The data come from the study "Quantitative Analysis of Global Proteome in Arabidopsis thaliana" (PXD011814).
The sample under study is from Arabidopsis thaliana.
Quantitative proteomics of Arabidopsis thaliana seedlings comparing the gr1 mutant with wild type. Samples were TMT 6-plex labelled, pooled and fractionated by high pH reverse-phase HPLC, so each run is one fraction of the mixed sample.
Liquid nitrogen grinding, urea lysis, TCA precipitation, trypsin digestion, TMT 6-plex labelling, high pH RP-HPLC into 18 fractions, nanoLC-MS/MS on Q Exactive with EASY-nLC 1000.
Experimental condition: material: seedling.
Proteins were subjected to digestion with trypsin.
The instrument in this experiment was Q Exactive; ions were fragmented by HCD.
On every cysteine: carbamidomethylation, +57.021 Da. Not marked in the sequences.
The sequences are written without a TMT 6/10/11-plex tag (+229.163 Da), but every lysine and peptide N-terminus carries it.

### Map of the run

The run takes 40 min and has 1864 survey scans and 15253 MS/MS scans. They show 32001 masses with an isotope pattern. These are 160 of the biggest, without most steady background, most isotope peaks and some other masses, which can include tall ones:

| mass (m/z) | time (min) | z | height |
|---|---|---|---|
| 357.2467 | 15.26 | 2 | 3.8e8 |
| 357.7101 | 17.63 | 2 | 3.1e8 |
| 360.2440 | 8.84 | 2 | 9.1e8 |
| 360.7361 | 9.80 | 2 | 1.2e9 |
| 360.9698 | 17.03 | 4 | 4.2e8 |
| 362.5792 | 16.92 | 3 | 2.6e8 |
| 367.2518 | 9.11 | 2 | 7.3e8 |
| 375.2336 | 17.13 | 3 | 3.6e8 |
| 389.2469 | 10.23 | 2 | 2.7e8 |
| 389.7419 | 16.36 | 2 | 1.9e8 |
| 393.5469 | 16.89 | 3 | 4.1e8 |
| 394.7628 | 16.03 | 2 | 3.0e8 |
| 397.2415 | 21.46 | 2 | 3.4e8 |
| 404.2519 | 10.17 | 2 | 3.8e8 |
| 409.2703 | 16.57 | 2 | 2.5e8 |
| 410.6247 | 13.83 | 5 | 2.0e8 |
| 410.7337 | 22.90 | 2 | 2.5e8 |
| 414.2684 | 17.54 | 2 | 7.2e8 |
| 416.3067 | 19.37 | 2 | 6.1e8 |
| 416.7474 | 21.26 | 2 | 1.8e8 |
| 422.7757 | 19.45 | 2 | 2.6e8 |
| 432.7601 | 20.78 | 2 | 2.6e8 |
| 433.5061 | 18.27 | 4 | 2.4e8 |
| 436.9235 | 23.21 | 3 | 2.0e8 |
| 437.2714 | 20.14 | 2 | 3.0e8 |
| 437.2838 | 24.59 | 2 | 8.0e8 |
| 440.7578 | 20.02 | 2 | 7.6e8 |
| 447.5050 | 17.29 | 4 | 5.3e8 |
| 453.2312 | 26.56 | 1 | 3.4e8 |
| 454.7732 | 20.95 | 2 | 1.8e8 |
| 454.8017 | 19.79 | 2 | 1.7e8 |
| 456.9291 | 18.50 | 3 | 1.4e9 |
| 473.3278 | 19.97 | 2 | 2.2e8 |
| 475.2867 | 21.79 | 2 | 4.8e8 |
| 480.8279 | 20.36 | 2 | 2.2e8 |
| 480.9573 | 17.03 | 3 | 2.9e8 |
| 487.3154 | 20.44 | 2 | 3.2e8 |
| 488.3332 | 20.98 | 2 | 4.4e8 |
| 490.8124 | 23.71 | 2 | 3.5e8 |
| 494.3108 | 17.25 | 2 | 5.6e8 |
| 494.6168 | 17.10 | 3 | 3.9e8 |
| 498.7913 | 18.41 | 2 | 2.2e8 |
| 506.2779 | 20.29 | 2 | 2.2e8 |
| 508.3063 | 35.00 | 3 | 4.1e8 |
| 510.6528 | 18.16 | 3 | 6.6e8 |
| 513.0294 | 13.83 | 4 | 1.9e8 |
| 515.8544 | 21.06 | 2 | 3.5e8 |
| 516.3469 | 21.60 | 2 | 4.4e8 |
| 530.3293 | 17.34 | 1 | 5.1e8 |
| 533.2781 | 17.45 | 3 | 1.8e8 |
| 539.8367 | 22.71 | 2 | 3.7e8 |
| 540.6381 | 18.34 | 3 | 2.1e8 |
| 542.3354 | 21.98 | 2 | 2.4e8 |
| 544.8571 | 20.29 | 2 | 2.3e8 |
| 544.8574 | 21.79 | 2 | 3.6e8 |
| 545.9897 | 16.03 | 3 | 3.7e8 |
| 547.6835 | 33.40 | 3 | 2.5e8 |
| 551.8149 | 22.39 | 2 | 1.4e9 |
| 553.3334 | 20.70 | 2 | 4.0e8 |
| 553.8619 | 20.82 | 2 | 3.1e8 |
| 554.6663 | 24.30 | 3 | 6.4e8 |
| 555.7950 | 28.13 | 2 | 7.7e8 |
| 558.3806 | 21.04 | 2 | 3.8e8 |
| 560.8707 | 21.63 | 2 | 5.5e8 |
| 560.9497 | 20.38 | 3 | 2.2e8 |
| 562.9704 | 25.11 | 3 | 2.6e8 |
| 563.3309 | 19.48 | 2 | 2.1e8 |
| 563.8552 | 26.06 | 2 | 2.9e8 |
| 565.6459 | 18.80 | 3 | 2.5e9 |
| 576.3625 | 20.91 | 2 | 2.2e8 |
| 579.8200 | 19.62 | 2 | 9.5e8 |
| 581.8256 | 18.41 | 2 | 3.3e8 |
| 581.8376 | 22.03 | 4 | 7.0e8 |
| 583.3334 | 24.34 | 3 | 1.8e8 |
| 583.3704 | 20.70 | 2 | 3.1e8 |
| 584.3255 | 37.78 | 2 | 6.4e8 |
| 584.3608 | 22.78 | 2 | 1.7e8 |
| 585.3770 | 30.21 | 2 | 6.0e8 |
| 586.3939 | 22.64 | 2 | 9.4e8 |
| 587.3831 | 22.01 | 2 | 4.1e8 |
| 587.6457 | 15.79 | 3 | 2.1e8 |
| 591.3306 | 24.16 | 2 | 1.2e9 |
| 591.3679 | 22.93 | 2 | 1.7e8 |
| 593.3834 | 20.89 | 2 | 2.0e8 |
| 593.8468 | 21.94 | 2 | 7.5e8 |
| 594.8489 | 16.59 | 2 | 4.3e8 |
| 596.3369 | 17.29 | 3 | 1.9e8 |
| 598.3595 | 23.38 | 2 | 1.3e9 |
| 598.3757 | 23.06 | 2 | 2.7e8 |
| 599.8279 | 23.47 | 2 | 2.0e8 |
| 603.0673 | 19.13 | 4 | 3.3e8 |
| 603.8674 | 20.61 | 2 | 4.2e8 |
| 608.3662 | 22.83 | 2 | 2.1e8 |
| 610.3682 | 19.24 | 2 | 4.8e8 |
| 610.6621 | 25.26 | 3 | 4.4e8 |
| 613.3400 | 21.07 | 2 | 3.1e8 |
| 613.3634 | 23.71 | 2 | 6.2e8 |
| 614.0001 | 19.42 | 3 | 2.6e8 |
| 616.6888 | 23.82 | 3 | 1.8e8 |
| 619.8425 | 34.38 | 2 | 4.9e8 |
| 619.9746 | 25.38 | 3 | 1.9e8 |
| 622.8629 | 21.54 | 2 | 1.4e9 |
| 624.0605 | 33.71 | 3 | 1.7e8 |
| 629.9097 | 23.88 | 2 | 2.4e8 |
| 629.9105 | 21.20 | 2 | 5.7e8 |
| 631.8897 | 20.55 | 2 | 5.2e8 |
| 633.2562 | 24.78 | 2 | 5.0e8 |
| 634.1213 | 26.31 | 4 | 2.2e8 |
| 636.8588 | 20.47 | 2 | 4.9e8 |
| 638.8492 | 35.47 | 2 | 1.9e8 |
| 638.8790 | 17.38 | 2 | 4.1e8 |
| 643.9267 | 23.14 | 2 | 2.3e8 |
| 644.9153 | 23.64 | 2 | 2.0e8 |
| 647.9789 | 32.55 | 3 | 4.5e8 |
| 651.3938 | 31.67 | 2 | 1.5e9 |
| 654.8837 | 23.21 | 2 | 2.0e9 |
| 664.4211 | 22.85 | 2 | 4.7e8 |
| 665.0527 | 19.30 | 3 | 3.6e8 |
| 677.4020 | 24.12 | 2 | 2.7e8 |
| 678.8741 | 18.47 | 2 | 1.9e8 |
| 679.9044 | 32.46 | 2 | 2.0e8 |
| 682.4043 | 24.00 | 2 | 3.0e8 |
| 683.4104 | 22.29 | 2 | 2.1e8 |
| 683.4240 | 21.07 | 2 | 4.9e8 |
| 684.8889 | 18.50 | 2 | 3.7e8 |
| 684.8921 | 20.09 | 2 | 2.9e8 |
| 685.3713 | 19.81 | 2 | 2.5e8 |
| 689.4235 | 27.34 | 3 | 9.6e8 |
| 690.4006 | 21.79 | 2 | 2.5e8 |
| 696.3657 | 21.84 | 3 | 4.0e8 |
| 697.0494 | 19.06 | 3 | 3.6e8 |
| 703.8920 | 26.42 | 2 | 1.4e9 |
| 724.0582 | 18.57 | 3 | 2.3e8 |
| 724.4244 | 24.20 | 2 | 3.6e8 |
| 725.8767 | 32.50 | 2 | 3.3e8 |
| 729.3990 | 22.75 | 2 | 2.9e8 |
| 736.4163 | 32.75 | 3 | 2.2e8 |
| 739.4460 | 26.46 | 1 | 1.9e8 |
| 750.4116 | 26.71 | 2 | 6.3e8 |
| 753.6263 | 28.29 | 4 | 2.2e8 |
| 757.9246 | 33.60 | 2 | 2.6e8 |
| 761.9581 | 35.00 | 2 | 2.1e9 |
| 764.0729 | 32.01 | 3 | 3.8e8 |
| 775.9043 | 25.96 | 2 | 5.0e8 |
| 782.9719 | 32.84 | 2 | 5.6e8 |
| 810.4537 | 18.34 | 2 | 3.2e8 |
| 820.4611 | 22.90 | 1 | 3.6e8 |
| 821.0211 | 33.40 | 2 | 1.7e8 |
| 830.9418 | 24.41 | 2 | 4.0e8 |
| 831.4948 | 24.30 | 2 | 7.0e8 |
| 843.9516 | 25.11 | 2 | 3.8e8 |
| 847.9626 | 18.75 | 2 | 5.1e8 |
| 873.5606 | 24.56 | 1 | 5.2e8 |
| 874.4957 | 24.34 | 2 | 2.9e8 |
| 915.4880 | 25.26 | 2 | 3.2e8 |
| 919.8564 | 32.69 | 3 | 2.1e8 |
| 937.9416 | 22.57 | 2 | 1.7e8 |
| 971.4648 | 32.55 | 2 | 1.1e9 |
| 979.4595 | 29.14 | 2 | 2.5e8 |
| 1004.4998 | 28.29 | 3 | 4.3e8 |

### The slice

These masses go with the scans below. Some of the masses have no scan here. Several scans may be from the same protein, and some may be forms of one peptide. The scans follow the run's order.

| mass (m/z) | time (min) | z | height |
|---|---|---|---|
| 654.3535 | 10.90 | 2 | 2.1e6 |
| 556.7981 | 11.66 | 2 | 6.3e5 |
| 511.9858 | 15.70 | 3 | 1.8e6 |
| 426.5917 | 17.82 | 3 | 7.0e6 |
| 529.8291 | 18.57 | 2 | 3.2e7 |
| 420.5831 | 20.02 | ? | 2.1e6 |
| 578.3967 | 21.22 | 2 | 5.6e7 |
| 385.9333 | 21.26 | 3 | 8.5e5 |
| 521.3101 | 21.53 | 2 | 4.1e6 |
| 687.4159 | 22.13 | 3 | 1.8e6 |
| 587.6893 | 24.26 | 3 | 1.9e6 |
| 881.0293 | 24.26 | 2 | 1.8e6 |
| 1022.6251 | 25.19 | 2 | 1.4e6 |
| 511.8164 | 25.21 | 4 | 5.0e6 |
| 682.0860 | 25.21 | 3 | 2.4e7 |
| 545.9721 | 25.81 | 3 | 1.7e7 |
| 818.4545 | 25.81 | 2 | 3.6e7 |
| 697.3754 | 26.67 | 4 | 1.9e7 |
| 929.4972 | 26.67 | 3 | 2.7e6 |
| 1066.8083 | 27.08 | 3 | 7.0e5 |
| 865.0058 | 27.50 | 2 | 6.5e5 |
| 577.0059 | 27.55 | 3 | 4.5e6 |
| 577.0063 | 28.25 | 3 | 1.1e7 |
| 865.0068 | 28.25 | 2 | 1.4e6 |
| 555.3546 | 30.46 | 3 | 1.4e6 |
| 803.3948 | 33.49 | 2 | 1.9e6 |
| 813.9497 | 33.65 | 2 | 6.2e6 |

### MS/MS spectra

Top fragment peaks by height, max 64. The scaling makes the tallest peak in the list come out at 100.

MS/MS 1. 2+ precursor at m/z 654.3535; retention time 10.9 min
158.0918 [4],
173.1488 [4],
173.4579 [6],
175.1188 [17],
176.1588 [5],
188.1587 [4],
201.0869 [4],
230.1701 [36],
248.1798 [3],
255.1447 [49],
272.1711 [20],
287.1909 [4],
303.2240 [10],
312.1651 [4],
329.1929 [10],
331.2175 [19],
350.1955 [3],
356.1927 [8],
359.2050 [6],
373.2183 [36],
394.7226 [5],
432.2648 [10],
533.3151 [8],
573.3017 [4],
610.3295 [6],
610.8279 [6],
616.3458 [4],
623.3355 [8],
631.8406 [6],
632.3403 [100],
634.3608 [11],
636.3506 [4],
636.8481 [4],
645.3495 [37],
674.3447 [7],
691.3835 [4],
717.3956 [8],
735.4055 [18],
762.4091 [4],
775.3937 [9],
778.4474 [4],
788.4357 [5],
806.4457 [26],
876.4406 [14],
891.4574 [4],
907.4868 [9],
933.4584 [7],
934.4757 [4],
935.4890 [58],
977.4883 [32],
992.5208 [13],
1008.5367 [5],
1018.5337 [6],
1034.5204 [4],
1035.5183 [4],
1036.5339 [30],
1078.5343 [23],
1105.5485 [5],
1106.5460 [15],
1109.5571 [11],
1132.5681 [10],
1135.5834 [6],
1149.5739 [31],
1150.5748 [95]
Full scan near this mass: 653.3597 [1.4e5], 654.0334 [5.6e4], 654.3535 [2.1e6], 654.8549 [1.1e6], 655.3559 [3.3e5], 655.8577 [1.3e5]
Interpretation: TTTTTAETPR
Confidence in the match: 99%
Alternative assignments: none in contention
Assigned peaks:
y1-NH3	158.09
y1	175.12
internal AE	201.09
whole tag	230.17
y2-NH3	255.14
y2	272.17
a1	303.22
b1	331.22
y3-NH3	356.19
y3	373.22
b2	432.26
b3	533.32
y5	573.30
b4-H2O	616.35
b4	634.36
p-H2O++	645.35
y6	674.34
b5-H2O	717.40
b5	735.41
y7	775.39
a6	778.45
b6-H2O	788.44
b6	806.45
y8	876.44
a7	907.49
b7	935.49
y9	977.49
a8	1008.54
b8	1036.53

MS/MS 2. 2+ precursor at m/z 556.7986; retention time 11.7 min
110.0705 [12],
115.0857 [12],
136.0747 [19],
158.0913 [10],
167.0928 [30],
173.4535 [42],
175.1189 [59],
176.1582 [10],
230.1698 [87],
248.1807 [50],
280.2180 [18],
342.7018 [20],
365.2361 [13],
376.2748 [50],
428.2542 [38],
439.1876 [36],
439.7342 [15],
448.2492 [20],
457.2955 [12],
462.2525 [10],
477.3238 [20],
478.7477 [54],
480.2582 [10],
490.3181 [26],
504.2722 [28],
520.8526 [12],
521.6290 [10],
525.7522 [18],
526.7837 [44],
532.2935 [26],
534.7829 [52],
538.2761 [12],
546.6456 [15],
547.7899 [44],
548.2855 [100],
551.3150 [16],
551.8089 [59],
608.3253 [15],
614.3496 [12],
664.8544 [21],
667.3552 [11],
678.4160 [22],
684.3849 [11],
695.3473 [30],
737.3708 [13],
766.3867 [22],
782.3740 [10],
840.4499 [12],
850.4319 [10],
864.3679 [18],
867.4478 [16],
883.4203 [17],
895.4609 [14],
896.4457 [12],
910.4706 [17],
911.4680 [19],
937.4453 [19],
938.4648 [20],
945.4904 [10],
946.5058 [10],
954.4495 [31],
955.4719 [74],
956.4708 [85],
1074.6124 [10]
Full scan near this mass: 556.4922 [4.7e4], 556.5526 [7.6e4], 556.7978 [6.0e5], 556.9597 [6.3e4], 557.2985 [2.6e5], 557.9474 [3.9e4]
Interpretation: TSNYATAR
Confidence in the match: 80%
Alternative assignments: none in contention
Assigned peaks:
Y immonium	136.07
y1-NH3	158.09
y1	175.12
whole tag	230.17
b3	532.29
p-H2O++	547.79
p-NH3++	548.29
a4	667.36
b4	695.35
b5	766.39
y7	782.37
b6	867.45
b7	938.46

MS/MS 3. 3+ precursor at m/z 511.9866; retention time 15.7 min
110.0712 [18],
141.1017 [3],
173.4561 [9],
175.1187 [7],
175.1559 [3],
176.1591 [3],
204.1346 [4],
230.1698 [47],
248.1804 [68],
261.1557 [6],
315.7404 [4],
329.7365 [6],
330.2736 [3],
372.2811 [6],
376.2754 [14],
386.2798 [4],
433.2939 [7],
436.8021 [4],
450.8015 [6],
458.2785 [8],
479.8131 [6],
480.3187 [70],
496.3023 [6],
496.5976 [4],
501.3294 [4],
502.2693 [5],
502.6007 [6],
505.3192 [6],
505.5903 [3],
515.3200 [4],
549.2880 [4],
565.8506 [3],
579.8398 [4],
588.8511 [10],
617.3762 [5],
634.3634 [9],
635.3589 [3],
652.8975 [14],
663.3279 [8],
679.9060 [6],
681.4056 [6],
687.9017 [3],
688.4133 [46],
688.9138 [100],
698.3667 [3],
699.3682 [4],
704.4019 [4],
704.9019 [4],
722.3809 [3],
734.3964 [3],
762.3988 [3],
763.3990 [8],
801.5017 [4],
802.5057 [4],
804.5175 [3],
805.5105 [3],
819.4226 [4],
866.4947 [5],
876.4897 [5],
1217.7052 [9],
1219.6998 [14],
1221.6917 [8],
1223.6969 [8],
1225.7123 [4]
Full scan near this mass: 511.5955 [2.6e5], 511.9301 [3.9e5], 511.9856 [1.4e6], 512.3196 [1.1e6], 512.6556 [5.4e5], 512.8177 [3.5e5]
Interpretation: AKIEEEK
Confidence in the match: 70%
Alternative assignments: KALEEEK (20%)
Assigned peaks for the first candidate:
whole tag	230.17
b2++	329.74
y1	376.28
b3++	386.28
b4++	450.80
y2	505.32
b5++	515.32
b6++	579.84
y6++	617.38
y3	634.36
y4	763.40
y5	876.49

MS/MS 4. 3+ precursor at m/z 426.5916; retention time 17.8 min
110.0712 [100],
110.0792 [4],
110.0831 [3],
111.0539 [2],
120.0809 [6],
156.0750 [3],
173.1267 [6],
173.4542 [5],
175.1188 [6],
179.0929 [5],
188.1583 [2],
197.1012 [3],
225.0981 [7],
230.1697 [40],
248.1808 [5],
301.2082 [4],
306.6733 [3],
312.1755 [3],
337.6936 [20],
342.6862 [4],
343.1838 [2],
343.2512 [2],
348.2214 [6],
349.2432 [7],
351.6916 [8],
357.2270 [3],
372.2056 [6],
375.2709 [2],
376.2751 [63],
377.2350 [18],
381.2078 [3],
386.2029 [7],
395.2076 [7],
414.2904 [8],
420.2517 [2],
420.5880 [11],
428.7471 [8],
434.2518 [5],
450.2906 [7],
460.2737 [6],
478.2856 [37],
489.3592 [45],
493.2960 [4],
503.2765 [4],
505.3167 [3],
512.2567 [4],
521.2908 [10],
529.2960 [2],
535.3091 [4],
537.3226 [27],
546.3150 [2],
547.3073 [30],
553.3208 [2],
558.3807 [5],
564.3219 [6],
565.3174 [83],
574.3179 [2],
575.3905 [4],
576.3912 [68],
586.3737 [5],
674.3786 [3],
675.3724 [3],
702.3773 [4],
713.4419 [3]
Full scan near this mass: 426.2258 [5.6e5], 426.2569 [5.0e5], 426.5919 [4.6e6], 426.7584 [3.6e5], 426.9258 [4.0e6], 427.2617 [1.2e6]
Interpretation: FTSHSLK
Confidence in the match: 99%
Alternative assignments: none in contention
Assigned peaks:
H immonium	110.07
F immonium	120.08
internal SH-CO	197.10
internal SH	225.10
whole tag	230.17
b4-H2O++	342.69
y4-H2O++	348.22
a1	349.24
b4++	351.69
y4++	357.23
y1	376.28
b1	377.24
b5-H2O++	386.20
b5++	395.21
p-H2O+++	420.59
a2	450.29
b2-H2O	460.27
b2	478.29
y2	489.36
a3	537.32
b3-H2O	547.31
y3-H2O	558.38
b3	565.32
y3	576.39
a4	674.38
b4	702.38

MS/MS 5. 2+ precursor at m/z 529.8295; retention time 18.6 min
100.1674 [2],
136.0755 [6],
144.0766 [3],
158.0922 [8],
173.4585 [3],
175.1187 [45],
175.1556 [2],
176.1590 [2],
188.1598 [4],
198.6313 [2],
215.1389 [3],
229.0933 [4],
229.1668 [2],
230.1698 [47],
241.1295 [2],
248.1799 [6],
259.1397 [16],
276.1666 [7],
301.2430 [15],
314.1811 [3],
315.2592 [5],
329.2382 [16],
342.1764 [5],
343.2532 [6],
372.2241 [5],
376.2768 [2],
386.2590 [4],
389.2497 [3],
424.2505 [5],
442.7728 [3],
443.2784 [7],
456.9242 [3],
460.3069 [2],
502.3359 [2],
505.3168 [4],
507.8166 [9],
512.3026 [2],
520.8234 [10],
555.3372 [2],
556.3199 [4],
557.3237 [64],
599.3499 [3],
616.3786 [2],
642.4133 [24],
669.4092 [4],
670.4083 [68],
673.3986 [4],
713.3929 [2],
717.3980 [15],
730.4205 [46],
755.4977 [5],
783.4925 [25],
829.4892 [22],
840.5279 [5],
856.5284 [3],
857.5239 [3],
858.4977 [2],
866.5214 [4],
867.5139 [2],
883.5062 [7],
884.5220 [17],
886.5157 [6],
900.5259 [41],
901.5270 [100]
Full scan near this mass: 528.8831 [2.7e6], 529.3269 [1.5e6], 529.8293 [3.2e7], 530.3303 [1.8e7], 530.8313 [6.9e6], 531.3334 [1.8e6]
Interpretation: VGGNIITR
Confidence in the match: 99%
Alternative assignments: none in contention
Assigned peaks:
y1-NH3	158.09
y1	175.12
internal IT	215.14
internal GGN	229.09
whole tag	230.17
y2-NH3	259.14
y2	276.17
a1	301.24
b1	329.24
internal GGNI	342.18
y3-NH3	372.22
b2	386.26
y3	389.25
b3	443.28
y4	502.34
p-H2O++	520.82
b4	557.32
y5-NH3	599.35
y5	616.38
a5	642.41
b5	670.41
y6	673.40
y7-NH3	713.39
y7	730.42
a6	755.50
b6	783.49
b7-H2O	866.52
b7-NH3	867.51

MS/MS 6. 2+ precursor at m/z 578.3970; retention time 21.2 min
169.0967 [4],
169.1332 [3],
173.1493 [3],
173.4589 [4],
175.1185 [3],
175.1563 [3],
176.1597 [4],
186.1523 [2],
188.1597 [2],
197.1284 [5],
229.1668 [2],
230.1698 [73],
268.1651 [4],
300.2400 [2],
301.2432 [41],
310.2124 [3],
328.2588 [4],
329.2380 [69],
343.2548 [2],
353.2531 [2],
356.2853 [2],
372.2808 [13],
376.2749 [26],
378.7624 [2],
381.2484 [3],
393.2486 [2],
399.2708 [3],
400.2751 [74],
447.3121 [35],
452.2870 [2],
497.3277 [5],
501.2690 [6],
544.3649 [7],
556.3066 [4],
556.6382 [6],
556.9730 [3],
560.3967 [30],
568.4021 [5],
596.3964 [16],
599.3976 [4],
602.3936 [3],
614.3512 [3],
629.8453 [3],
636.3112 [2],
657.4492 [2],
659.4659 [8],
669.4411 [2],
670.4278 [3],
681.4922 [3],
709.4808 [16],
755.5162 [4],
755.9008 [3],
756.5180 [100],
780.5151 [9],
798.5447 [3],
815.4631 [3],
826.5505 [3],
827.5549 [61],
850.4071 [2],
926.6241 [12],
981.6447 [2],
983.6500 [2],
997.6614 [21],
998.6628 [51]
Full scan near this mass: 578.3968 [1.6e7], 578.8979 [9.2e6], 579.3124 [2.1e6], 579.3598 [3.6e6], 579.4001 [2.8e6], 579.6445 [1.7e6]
Interpretation: VAPVIAK
Confidence in the match: 99%
Alternative assignments: none in contention
Assigned peaks:
internal AP	169.10
internal PV-CO	169.13
internal PV	197.13
whole tag	230.17
internal APV	268.17
a1	301.24
internal PVI	310.21
b1	329.24
a2	372.28
y1	376.27
y5++	378.76
internal APVI	381.25
b2	400.28
y2	447.31
b3	497.33
y3	560.40
a4	568.40
b4	596.40
y4	659.47
b5	709.48
y5	756.52
b6	780.52
y6	827.55

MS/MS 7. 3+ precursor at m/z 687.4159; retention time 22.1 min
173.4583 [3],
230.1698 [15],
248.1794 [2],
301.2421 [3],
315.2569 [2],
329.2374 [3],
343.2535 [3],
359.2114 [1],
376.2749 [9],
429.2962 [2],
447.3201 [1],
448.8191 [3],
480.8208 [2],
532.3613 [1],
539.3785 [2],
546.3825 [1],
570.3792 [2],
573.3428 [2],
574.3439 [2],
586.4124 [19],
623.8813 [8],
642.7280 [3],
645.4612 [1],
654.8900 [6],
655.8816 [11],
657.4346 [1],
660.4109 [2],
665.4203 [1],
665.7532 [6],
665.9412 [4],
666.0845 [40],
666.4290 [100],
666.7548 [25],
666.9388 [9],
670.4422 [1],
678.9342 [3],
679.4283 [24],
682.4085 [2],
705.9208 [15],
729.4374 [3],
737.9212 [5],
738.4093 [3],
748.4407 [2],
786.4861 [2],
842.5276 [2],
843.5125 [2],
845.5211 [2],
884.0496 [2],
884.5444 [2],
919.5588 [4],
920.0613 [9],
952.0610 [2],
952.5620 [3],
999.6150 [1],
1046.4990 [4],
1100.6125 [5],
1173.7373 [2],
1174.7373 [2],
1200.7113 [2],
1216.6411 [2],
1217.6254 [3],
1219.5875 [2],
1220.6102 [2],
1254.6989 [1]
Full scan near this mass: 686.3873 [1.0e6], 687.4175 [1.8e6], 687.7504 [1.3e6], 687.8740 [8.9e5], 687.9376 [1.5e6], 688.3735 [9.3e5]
Interpretation: M[+15.9949]LIKPNSTDPLK
Confidence in the match: 90%
Alternative assignments: none in contention
Assigned peaks:
whole tag	230.17
y1	376.27
b4++	480.82
b3-CH4SO	539.38
y3	586.41
p-CH4SO+++	666.08
y9++	729.44
b9++	737.92
y11++	842.53
y8	1100.61

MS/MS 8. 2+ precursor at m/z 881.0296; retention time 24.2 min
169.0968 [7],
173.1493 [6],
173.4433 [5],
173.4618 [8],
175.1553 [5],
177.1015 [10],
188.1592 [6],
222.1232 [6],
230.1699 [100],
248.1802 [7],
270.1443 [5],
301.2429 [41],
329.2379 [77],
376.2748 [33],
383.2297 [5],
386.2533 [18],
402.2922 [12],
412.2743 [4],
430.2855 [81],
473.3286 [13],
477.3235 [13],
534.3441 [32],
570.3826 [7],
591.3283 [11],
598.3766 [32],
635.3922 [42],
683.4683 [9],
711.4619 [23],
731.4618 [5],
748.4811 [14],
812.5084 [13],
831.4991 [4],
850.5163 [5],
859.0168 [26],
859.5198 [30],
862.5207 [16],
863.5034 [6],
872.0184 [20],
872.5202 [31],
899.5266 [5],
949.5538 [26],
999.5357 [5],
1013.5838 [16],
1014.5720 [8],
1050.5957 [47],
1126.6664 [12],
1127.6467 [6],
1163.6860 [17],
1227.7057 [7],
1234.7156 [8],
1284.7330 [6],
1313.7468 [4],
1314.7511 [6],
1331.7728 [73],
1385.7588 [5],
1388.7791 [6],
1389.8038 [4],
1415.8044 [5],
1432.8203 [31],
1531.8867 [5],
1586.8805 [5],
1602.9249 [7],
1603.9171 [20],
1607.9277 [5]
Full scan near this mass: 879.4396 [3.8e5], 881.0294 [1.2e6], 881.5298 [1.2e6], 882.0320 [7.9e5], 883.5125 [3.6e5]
Interpretation: VTPAITSNLTGTK
Confidence in the match: 99%
Alternative assignments: none in contention
Assigned peaks:
internal PA	169.10
whole tag	230.17
internal TPA	270.14
a1	301.24
b1	329.24
y1	376.27
internal TPAI	383.23
a2	402.29
b2-H2O	412.27
b2	430.29
y2	477.32
y3	534.34
a4	570.38
b4	598.38
y4	635.39
a5	683.47
b5	711.46
y5	748.48
b6	812.51
y6	862.52
p-H2O++	872.02
p-NH3++	872.52
y7	949.55
b8	1013.58
y8	1050.60
b9	1126.67
y9	1163.69
b10	1227.71
y10	1234.72
b11	1284.73
y11-H2O	1313.75
y11-NH3	1314.75
y11	1331.77
y12-NH3	1415.80
y12	1432.82

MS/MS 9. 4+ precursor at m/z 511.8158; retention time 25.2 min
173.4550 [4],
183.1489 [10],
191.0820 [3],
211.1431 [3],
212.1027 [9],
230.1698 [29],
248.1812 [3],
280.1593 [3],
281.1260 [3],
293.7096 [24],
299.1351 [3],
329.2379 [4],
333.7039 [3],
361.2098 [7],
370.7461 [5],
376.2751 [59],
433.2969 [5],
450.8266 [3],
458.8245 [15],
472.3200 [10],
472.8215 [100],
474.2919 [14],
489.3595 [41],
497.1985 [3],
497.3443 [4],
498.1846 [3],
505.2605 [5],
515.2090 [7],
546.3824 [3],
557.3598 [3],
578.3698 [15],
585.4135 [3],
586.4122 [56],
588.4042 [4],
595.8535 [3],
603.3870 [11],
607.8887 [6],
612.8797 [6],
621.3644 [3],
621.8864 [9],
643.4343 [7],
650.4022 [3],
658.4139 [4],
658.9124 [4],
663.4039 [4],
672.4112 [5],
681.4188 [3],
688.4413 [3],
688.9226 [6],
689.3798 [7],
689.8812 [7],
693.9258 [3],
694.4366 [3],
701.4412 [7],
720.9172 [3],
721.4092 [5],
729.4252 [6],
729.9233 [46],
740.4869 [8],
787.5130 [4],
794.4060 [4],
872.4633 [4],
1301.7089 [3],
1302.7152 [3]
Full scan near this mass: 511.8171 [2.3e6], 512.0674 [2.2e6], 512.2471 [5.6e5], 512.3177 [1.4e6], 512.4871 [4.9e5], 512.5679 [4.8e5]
Compared with scan 7, this peptide measures about 15.99 Da lighter. The peaks in common include that scan's y1 and y3. Moved by the same mass, divided by the ion's charge: scan 7's b4++ to 472.82, b9++ to 729.92.
Interpretation: MLIKPNSTDPLK
Confidence in the match: 99%
Alternative assignments: none in contention
Assigned peaks:
internal PL-CO	183.15
internal PL	211.14
internal PN	212.10
whole tag	230.17
internal PNS-H2O	281.13
y3++	293.71
internal PNS	299.14
b1	361.21
y1	376.28
b4++	472.82
b2	474.29
y2	489.36
internal PNSTD	515.21
b6++	578.37
y3	586.41
b7-H2O++	612.88
b7++	621.89
b8-H2O++	663.40
b8++	672.41
y4	701.44
b9-H2O++	720.92
b9-NH3++	721.41
b9++	729.92

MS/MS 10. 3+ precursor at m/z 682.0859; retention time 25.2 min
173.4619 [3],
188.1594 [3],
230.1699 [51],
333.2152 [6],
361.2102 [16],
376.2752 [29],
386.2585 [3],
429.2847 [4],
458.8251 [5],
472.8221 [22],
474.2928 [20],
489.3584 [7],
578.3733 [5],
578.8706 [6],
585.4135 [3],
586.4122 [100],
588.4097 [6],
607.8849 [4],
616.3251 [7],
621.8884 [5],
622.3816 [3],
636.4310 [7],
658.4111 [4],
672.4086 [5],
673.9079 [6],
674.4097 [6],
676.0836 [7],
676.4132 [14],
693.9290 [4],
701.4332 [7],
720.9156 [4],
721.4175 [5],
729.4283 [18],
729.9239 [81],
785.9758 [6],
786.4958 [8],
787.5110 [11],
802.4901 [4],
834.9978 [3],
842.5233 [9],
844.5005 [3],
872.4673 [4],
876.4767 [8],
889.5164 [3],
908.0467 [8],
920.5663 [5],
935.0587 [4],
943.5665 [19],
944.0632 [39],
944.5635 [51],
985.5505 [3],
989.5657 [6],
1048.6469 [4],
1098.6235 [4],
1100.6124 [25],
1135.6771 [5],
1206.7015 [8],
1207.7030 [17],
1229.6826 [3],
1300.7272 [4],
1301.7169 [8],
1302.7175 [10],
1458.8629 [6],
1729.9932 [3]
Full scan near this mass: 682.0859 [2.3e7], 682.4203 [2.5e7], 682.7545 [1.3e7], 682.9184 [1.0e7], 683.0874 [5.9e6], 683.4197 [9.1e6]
Same neutral mass as scan 9, in a different charge state and at about the same time. Recurring here: that scan's b6++, b7++, b8++, b9++, y1, y2, y3 and y4.
Interpretation: MLIKPNSTDPLK
Confidence in the match: 99%
Alternative assignments: none in contention
Assigned peaks:
whole tag	230.17
a1	333.22
b1	361.21
y1	376.28
b4++	472.82
b2	474.29
y2	489.36
b6++	578.37
b6++ isotope	578.87
y3	586.41
b7++	621.89
b8++	672.41
p-H2O+++	676.08
p-NH3+++	676.41
y4	701.43
b9-H2O++	720.92
b9-NH3++	721.42
y9++	729.43
b9++	729.92
y10++	785.98
y5	802.49
b11++	835.00
y11++	842.52
y6	889.52
y7-H2O	985.55
y8	1100.61
Apparently also in the isolation window: SGAGNIFIK [z=2] - b5 616.33, y3 636.43, b7 876.48, b8 989.57

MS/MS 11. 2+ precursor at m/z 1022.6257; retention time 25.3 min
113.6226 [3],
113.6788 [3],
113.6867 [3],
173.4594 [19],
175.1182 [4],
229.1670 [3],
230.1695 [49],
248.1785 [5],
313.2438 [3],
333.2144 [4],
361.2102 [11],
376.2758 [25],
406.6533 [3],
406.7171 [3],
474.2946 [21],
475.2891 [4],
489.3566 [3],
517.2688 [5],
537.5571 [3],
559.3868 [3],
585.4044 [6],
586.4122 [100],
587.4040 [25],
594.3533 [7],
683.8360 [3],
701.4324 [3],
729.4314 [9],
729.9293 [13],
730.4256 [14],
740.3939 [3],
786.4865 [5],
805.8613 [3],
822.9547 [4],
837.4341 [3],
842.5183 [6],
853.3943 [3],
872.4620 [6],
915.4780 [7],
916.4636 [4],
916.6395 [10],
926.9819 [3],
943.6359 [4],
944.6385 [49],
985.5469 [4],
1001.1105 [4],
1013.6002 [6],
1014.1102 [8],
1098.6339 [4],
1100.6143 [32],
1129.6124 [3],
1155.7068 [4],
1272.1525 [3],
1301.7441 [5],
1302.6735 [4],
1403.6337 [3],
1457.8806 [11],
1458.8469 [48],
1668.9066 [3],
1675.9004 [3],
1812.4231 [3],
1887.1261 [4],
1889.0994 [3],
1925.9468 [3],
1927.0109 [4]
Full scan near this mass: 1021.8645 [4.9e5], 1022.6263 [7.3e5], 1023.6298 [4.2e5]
Same neutral mass as scan 10, in a different charge state and at about the same time. The peaks in common include that scan's b9++, y1, y2, y3, y4, y8, y9++ and y11++.
Interpretation: MLIKPNSTDPLK
Confidence in the match: 99%
Alternative assignments: none in contention
Assigned peaks:
whole tag	230.17
a1	333.21
b1	361.21
y1	376.28
b2	474.29
y2	489.36
a3	559.39
y3	586.41
y4	701.43
y9++	729.43
b9++	729.93
b9++ isotope	730.43
y11++	842.52
a4	916.64
b4	944.64
y7-H2O	985.55
p-NH3++	1014.11
y8	1100.61
y9	1457.88
b9	1458.85

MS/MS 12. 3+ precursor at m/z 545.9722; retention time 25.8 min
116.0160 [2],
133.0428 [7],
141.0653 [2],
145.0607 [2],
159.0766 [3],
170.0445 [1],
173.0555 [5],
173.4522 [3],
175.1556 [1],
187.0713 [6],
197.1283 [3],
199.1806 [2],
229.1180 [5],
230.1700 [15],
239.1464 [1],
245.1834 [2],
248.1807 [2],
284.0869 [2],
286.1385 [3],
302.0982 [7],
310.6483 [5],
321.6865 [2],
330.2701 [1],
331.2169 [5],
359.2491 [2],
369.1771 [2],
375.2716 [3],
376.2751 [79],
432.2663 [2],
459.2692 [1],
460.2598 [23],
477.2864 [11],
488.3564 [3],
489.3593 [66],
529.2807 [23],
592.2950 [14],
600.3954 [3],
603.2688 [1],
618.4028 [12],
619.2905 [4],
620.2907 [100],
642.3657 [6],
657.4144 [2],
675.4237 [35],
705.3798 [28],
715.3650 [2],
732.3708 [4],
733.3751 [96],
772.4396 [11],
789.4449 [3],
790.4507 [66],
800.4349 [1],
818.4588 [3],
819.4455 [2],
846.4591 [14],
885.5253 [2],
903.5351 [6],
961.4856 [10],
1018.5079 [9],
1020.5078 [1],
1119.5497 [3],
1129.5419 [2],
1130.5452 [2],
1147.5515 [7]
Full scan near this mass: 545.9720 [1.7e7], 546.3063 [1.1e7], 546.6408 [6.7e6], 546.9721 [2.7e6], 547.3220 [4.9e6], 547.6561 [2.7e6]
Interpretation: TECLIDGELK
Confidence in the match: 99%
Alternative assignments: none in contention
Assigned peaks:
C(cam) immonium	133.04
internal DG-CO	145.06
internal GE-CO	159.08
internal DG	173.06
internal GE	187.07
internal ID	229.12
whole tag	230.17
y2++	245.18
internal DGE-H2O	284.09
internal IDG	286.14
internal DGE	302.10
b1	331.22
y1-NH3	359.25
y1	376.28
a2	432.27
b2	460.26
y2	489.36
a3	592.30
y3-H2O	600.40
y3	618.40
b3	620.29
y4-H2O	657.41
y4	675.42
a4	705.38
b4-H2O	715.37
b4	733.38
y5-H2O	772.44
y5	790.45
p++	818.46
b5	846.46
y6-H2O	885.53
y6	903.54
b6	961.49
b7	1018.51
a8	1119.55
b8-H2O	1129.54
b8-H2O isotope	1130.55
b8	1147.55

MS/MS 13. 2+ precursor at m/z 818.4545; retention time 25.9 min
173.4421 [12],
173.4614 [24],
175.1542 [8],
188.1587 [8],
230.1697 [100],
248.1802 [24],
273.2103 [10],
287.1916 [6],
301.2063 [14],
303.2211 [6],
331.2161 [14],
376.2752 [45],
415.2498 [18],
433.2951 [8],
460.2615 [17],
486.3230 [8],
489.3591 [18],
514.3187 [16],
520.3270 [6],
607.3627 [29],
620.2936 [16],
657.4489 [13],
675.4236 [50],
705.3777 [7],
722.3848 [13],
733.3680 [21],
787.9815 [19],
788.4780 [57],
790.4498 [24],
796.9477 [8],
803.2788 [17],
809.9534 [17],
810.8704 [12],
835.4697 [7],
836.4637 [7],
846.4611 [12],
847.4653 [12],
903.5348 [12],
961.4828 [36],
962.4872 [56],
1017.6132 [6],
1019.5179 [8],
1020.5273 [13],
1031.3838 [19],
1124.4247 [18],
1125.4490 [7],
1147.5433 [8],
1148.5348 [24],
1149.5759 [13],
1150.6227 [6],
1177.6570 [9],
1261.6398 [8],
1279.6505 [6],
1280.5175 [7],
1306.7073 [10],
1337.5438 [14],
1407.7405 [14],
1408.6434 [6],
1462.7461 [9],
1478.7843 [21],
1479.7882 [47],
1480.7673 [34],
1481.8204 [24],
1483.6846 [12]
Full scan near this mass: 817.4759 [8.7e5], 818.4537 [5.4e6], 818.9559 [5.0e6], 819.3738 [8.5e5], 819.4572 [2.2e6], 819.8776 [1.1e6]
Same neutral mass as scan 12, in a different charge state and at about the same time. Recurring here: scan 12's b5, b6, b8, y1, y2, y4, y5 and y6.
Interpretation: TECLIDGELK
Confidence in the match: 99%
Alternative assignments: none in contention
Assigned peaks:
whole tag	230.17
a1	303.22
b1	331.22
y1	376.28
b2	460.26
y2	489.36
b3	620.29
y4	675.42
a4	705.38
b4	733.37
y5	790.45
p-NH3++	809.95
b5	846.46
b5 isotope	847.47
y6	903.53
b6	961.48
b8	1147.54

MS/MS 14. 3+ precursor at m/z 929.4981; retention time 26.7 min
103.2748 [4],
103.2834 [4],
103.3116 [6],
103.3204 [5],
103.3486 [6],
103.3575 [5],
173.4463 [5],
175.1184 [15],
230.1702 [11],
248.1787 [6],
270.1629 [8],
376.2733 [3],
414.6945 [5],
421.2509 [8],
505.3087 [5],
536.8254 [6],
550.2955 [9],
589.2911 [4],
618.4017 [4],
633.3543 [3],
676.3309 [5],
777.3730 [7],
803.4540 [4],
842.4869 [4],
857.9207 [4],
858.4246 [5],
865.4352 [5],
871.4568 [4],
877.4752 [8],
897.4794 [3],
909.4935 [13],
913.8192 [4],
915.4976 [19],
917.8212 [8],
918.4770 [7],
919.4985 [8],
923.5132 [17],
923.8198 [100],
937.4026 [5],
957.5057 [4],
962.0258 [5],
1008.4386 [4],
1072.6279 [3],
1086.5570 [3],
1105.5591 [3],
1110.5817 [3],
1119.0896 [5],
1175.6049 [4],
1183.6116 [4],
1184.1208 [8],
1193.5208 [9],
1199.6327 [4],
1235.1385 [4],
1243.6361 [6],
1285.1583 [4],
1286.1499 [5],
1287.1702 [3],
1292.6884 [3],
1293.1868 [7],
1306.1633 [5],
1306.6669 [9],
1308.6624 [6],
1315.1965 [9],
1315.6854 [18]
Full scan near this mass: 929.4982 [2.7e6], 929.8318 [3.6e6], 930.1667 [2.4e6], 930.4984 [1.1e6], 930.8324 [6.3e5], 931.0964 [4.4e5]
Interpretation: AGFGALGIRPSPPGREESVEEFVR
Confidence in the match: 90%
Alternative assignments: none in contention
Assigned peaks:
y1	175.12
whole tag	230.17
y3	421.25
b9++	536.83
y4	550.30
b5	633.35
b7	803.45
y15++	857.92
y15++ isotope	858.42
y7	865.44
p-NH3+++	923.82
b9	1072.63
b20-NH3++	1110.58
b20++	1119.09
b21++	1183.61
b21++ isotope	1184.12
y23-NH3++	1235.14
y23++	1243.64
b23++	1306.67

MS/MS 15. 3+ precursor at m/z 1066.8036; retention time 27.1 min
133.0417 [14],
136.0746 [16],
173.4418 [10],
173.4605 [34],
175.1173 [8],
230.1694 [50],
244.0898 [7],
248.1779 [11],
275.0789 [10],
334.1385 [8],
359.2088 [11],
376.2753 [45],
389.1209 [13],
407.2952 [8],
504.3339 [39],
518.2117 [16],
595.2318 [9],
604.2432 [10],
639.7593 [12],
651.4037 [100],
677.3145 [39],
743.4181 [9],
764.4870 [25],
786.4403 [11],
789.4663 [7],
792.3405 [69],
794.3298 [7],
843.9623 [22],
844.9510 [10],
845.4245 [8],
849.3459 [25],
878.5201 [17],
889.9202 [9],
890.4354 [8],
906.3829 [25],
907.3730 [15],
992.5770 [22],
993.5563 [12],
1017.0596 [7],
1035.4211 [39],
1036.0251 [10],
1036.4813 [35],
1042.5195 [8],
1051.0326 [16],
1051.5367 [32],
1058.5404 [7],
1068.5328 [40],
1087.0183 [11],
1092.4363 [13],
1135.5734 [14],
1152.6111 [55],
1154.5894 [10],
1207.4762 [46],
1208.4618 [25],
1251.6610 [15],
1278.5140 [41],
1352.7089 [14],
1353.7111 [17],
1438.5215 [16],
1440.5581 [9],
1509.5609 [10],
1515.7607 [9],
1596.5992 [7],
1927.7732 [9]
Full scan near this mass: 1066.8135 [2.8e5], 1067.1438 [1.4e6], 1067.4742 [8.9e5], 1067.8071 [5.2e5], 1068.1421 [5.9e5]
Interpretation: ECSADGGEGDACASSYTVCNNIFQK
Confidence in the match: 90%
Alternative assignments: none in contention
Assigned peaks:
C(cam) immonium	133.04
Y immonium	136.07
whole tag	230.17
internal ADG	244.09
internal CN	275.08
b1	359.21
y1	376.28
internal CNN	389.12
y2	504.33
y3	651.40
b4	677.31
y4	764.49
b5	792.34
y12++	845.42
b6	849.35
y5	878.52
b7	906.38
y6	992.58
b8	1035.42
b9	1092.44
y7-NH3	1135.57
y7	1152.61
b10	1207.48
y8	1251.66
b11	1278.51
y9	1352.71
y9 isotope	1353.71
b12	1438.52
b13	1509.56
y10	1515.76
b14	1596.60

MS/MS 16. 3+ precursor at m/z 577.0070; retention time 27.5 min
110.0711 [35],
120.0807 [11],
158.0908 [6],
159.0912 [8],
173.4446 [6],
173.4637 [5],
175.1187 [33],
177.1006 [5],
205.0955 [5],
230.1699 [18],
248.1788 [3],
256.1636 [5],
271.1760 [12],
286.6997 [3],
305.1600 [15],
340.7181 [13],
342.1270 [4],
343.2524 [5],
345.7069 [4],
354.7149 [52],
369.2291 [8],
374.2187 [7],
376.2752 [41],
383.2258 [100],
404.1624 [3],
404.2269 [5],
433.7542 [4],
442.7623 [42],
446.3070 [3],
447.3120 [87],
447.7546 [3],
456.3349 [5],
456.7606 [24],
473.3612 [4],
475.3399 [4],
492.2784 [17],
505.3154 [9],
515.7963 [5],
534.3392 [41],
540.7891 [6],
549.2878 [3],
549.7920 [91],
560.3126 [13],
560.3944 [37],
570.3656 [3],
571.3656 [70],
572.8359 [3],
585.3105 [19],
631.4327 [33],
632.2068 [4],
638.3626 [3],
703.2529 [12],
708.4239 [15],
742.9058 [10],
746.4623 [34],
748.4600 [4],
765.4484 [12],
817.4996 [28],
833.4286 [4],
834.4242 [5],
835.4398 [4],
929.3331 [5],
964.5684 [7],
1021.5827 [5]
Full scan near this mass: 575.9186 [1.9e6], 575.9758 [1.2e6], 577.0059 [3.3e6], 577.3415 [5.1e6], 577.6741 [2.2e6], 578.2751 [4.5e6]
Interpretation: LLN[+0.9840]HGFADAIAK
Confidence in the match: 99%
Alternative assignments: none in contention
Assigned peaks:
H immonium	110.07
F immonium	120.08
internal GF-CO	177.10
internal GF	205.10
whole tag	230.17
internal AIA	256.16
b1	343.25
b4-H2O++	345.71
b4++	354.71
b5-H2O++	374.22
y1	376.28
b5++	383.23
y2	447.31
b6-H2O++	447.75
b2	456.33
b6++	456.76
b7++	492.28
b8-H2O++	540.79
b8++	549.79
y3	560.39
b3	571.37
b9++	585.31
y4	631.43
b4	708.42
y5	746.46
b5	765.45
y6	817.50
y7	964.57
y8	1021.58

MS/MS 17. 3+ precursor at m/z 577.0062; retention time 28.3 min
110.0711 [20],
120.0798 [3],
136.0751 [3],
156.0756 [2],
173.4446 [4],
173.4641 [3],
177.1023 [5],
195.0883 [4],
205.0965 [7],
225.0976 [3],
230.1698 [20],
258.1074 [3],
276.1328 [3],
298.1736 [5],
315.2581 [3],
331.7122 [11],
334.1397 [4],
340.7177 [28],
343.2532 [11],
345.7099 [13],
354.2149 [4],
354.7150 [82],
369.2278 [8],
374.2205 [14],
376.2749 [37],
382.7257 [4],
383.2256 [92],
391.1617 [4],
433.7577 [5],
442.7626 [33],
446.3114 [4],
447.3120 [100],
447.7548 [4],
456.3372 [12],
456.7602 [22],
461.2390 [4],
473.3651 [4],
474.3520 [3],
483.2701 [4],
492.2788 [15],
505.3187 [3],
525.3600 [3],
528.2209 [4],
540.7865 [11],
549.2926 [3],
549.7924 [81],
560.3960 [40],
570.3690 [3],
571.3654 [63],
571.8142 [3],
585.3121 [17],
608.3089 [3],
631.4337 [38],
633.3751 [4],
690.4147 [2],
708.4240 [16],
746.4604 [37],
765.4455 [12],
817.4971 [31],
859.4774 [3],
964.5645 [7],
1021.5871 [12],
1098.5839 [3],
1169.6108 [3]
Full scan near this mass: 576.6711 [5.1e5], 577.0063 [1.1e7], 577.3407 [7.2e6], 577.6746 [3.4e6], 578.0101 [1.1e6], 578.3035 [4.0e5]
Same precursor as scan 16. The peaks in common include that scan's y1, y2, y3, y4, y5, y6, y7 and y8.
Interpretation: LLN[+0.9840]HGFADAIAK
Confidence in the match: 99%
Alternative assignments: none in contention
Assigned peaks:
H immonium	110.07
F immonium	120.08
internal GF-CO	177.10
internal HG	195.09
internal GF	205.10
whole tag	230.17
internal ADA	258.11
internal GFA	276.13
a1	315.26
internal FAD	334.14
b1	343.25
b4-H2O++	345.71
b4++	354.72
b5-H2O++	374.22
y1	376.27
b5++	383.23
internal GFAD	391.16
y2	447.31
b6-H2O++	447.75
b2	456.34
b6++	456.76
b7-H2O++	483.27
b7++	492.28
b8-H2O++	540.79
b8++	549.79
y3	560.40
b3	571.37
b9++	585.31
y4	631.43
b4-H2O	690.41
b4	708.42
y5	746.46
b5	765.45
y6	817.50
y7	964.56
y8	1021.59
b8	1098.58
b9	1169.61

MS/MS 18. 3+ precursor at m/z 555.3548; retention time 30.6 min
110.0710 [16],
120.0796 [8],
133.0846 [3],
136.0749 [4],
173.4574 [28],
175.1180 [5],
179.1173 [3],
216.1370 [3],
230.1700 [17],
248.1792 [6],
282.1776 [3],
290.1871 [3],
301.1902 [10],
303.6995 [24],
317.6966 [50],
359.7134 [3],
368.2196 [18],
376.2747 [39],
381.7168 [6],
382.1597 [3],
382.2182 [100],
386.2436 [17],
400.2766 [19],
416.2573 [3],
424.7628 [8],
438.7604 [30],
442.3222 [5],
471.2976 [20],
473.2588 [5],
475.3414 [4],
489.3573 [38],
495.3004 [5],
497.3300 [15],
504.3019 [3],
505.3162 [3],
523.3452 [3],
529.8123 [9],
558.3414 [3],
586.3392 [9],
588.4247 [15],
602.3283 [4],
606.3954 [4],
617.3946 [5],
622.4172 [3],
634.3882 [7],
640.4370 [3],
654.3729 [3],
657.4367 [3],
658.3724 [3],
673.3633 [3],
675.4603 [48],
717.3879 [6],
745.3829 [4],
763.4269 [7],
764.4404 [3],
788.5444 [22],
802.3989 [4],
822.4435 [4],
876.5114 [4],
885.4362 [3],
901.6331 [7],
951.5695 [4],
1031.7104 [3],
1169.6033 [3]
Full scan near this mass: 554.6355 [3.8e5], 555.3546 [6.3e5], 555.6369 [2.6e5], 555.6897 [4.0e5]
Interpretation: LGPHELLSVLK
Confidence in the match: 99%
Alternative assignments: none in contention
Assigned peaks:
H immonium	110.07
whole tag	230.17
b4++	317.70
y1	376.27
b5++	382.22
b2	400.28
b6++	438.76
y2	489.36
b7++	495.30
b3	497.33
b8-H2O++	529.81
y3	588.42
a4	606.40
b4	634.39
y4	675.46
b5	763.43
y5	788.54
b6	876.51
y6	901.63

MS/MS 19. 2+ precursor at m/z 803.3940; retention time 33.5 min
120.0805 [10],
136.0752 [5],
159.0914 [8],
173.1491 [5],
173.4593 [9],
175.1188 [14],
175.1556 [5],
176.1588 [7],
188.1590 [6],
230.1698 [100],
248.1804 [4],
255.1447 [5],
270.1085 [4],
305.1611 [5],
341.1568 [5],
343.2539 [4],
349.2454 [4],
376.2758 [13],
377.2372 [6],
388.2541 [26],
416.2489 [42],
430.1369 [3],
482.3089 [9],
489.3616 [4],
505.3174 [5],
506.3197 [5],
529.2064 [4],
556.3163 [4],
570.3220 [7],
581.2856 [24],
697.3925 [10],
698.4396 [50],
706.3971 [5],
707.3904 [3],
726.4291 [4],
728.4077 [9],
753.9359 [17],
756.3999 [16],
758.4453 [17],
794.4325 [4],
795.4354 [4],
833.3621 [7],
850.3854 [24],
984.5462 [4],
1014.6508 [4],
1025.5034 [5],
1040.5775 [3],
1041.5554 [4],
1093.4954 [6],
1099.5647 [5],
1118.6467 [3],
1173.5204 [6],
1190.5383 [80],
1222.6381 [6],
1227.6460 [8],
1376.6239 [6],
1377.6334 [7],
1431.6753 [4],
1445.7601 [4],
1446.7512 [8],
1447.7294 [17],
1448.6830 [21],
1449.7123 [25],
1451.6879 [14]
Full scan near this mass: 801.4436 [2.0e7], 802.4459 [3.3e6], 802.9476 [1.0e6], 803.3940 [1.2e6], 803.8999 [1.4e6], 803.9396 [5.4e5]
Interpretation: WPGWPGDCVFR
Confidence in the match: 99%
Alternative assignments: none in contention
Assigned peaks:
F immonium	120.08
W immonium	159.09
y1	175.12
whole tag	230.17
internal PGD	270.11
y2-NH3	305.16
a1	388.25
b1	416.25
internal PGDC	430.14
internal PGDCV	529.21
b3	570.32
y4	581.29
a4	728.41
b4	756.40
y7-NH3	833.36
y7	850.39
b7	1025.50
y9	1093.50
y10-NH3	1173.52
y10	1190.54
b10	1431.68

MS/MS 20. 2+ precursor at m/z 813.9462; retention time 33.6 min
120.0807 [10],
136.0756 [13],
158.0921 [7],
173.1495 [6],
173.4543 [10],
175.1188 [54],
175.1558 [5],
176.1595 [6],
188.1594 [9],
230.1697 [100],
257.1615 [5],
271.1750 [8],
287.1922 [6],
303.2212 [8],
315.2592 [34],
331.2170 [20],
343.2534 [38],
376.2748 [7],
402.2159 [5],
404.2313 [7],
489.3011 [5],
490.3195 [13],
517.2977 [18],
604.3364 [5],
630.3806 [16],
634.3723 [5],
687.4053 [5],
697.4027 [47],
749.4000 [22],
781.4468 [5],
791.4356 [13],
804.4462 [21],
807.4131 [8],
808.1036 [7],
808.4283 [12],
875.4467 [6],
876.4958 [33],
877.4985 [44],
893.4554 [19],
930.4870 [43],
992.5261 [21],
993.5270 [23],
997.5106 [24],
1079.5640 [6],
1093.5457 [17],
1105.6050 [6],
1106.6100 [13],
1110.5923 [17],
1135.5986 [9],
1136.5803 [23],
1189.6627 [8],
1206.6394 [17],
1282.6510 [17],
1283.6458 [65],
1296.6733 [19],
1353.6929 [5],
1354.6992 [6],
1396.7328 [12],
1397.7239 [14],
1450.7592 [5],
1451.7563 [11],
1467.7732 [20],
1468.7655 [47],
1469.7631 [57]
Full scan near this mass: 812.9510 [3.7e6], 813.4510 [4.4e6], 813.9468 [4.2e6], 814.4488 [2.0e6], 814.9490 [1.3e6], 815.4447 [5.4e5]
Interpretation: TWLGQDYLFVR
Confidence in the match: 99%
Alternative assignments: none in contention
Assigned peaks:
F immonium	120.08
Y immonium	136.08
y1-NH3	158.09
y1	175.12
whole tag	230.17
y2-NH3	257.16
a1	303.22
b1	331.22
y3-NH3	404.23
a2	489.30
b2	517.30
b3	630.38
b4	687.41
y5	697.40
b6	930.49
y8	997.51
b7	1093.55
y9	1110.59
b8	1206.64
y10	1296.67
b9	1353.69
b9 isotope	1354.70

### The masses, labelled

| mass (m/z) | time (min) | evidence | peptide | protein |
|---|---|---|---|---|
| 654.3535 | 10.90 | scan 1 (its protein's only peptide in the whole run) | TTTTTAETPR | Calcium-binding EF hand family protein (A0A654ECX6) (rests on one peptide) |
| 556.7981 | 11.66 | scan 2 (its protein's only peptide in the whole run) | TSNYATAR (uncertain) | Uncharacterized protein (A0A654EZE2), if the peptide is right (rests on one peptide) |
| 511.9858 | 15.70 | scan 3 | AKIEEEK (uncertain) | TPT, if the peptide is right |
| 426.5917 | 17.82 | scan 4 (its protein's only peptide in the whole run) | FTSHSLK | Uncharacterized protein (A0A5S9WV02) (rests on one peptide) |
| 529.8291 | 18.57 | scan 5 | VGGNIITR | PPOX1 |
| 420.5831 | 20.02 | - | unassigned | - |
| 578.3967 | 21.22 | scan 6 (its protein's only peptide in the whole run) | VAPVIAK | At4g22670 (rests on one peptide) |
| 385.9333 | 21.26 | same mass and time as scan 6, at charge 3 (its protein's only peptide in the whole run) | VAPVIAK | At4g22670 (rests on one peptide) |
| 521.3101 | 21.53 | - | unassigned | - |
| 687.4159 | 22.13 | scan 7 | M[+15.9949]LIKPNSTDPLK | PPOX1 |
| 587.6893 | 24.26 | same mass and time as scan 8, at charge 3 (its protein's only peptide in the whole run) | VTPAITSNLTGTK | MES9 (rests on one peptide) |
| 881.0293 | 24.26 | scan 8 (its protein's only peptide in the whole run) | VTPAITSNLTGTK | MES9 (rests on one peptide) |
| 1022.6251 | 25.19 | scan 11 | MLIKPNSTDPLK | PPOX1 |
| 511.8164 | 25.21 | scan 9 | MLIKPNSTDPLK | PPOX1 |
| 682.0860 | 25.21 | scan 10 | MLIKPNSTDPLK | PPOX1 |
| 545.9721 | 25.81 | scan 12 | TECLIDGELK | PPOX1 |
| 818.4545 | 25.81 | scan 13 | TECLIDGELK | PPOX1 |
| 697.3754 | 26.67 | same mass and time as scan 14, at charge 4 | AGFGALGIRPSPPGREESVEEFVR | PPOX1 |
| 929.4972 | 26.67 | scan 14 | AGFGALGIRPSPPGREESVEEFVR | PPOX1 |
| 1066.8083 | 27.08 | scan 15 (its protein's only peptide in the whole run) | ECSADGGEGDACASSYTVCNNIFQK | SCPL48 (rests on one peptide) |
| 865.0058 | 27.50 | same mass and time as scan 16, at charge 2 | LLN[+0.9840]HGFADAIAK | TPT |
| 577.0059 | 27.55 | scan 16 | LLN[+0.9840]HGFADAIAK | TPT |
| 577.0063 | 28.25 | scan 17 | LLN[+0.9840]HGFADAIAK | TPT |
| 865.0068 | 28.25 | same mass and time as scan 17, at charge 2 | LLN[+0.9840]HGFADAIAK | TPT |
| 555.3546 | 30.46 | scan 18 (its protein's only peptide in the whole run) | LGPHELLSVLK | MitHPPK/DHPS (rests on one peptide) |
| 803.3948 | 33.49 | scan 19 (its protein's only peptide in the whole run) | WPGWPGDCVFR | PEP (rests on one peptide) |
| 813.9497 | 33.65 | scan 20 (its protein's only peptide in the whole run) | TWLGQDYLFVR | TENA_E (rests on one peptide) |

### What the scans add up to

- Scans 5, 7, 9, 10, 11, 12, 13 and 14: 4 peptides of Protoporphyrinogen oxidase 1, chloroplastic (PPOX1, P55826). These scans cover residues 95-102, 176-199, 379-388 and 454-465 of its 537 residues.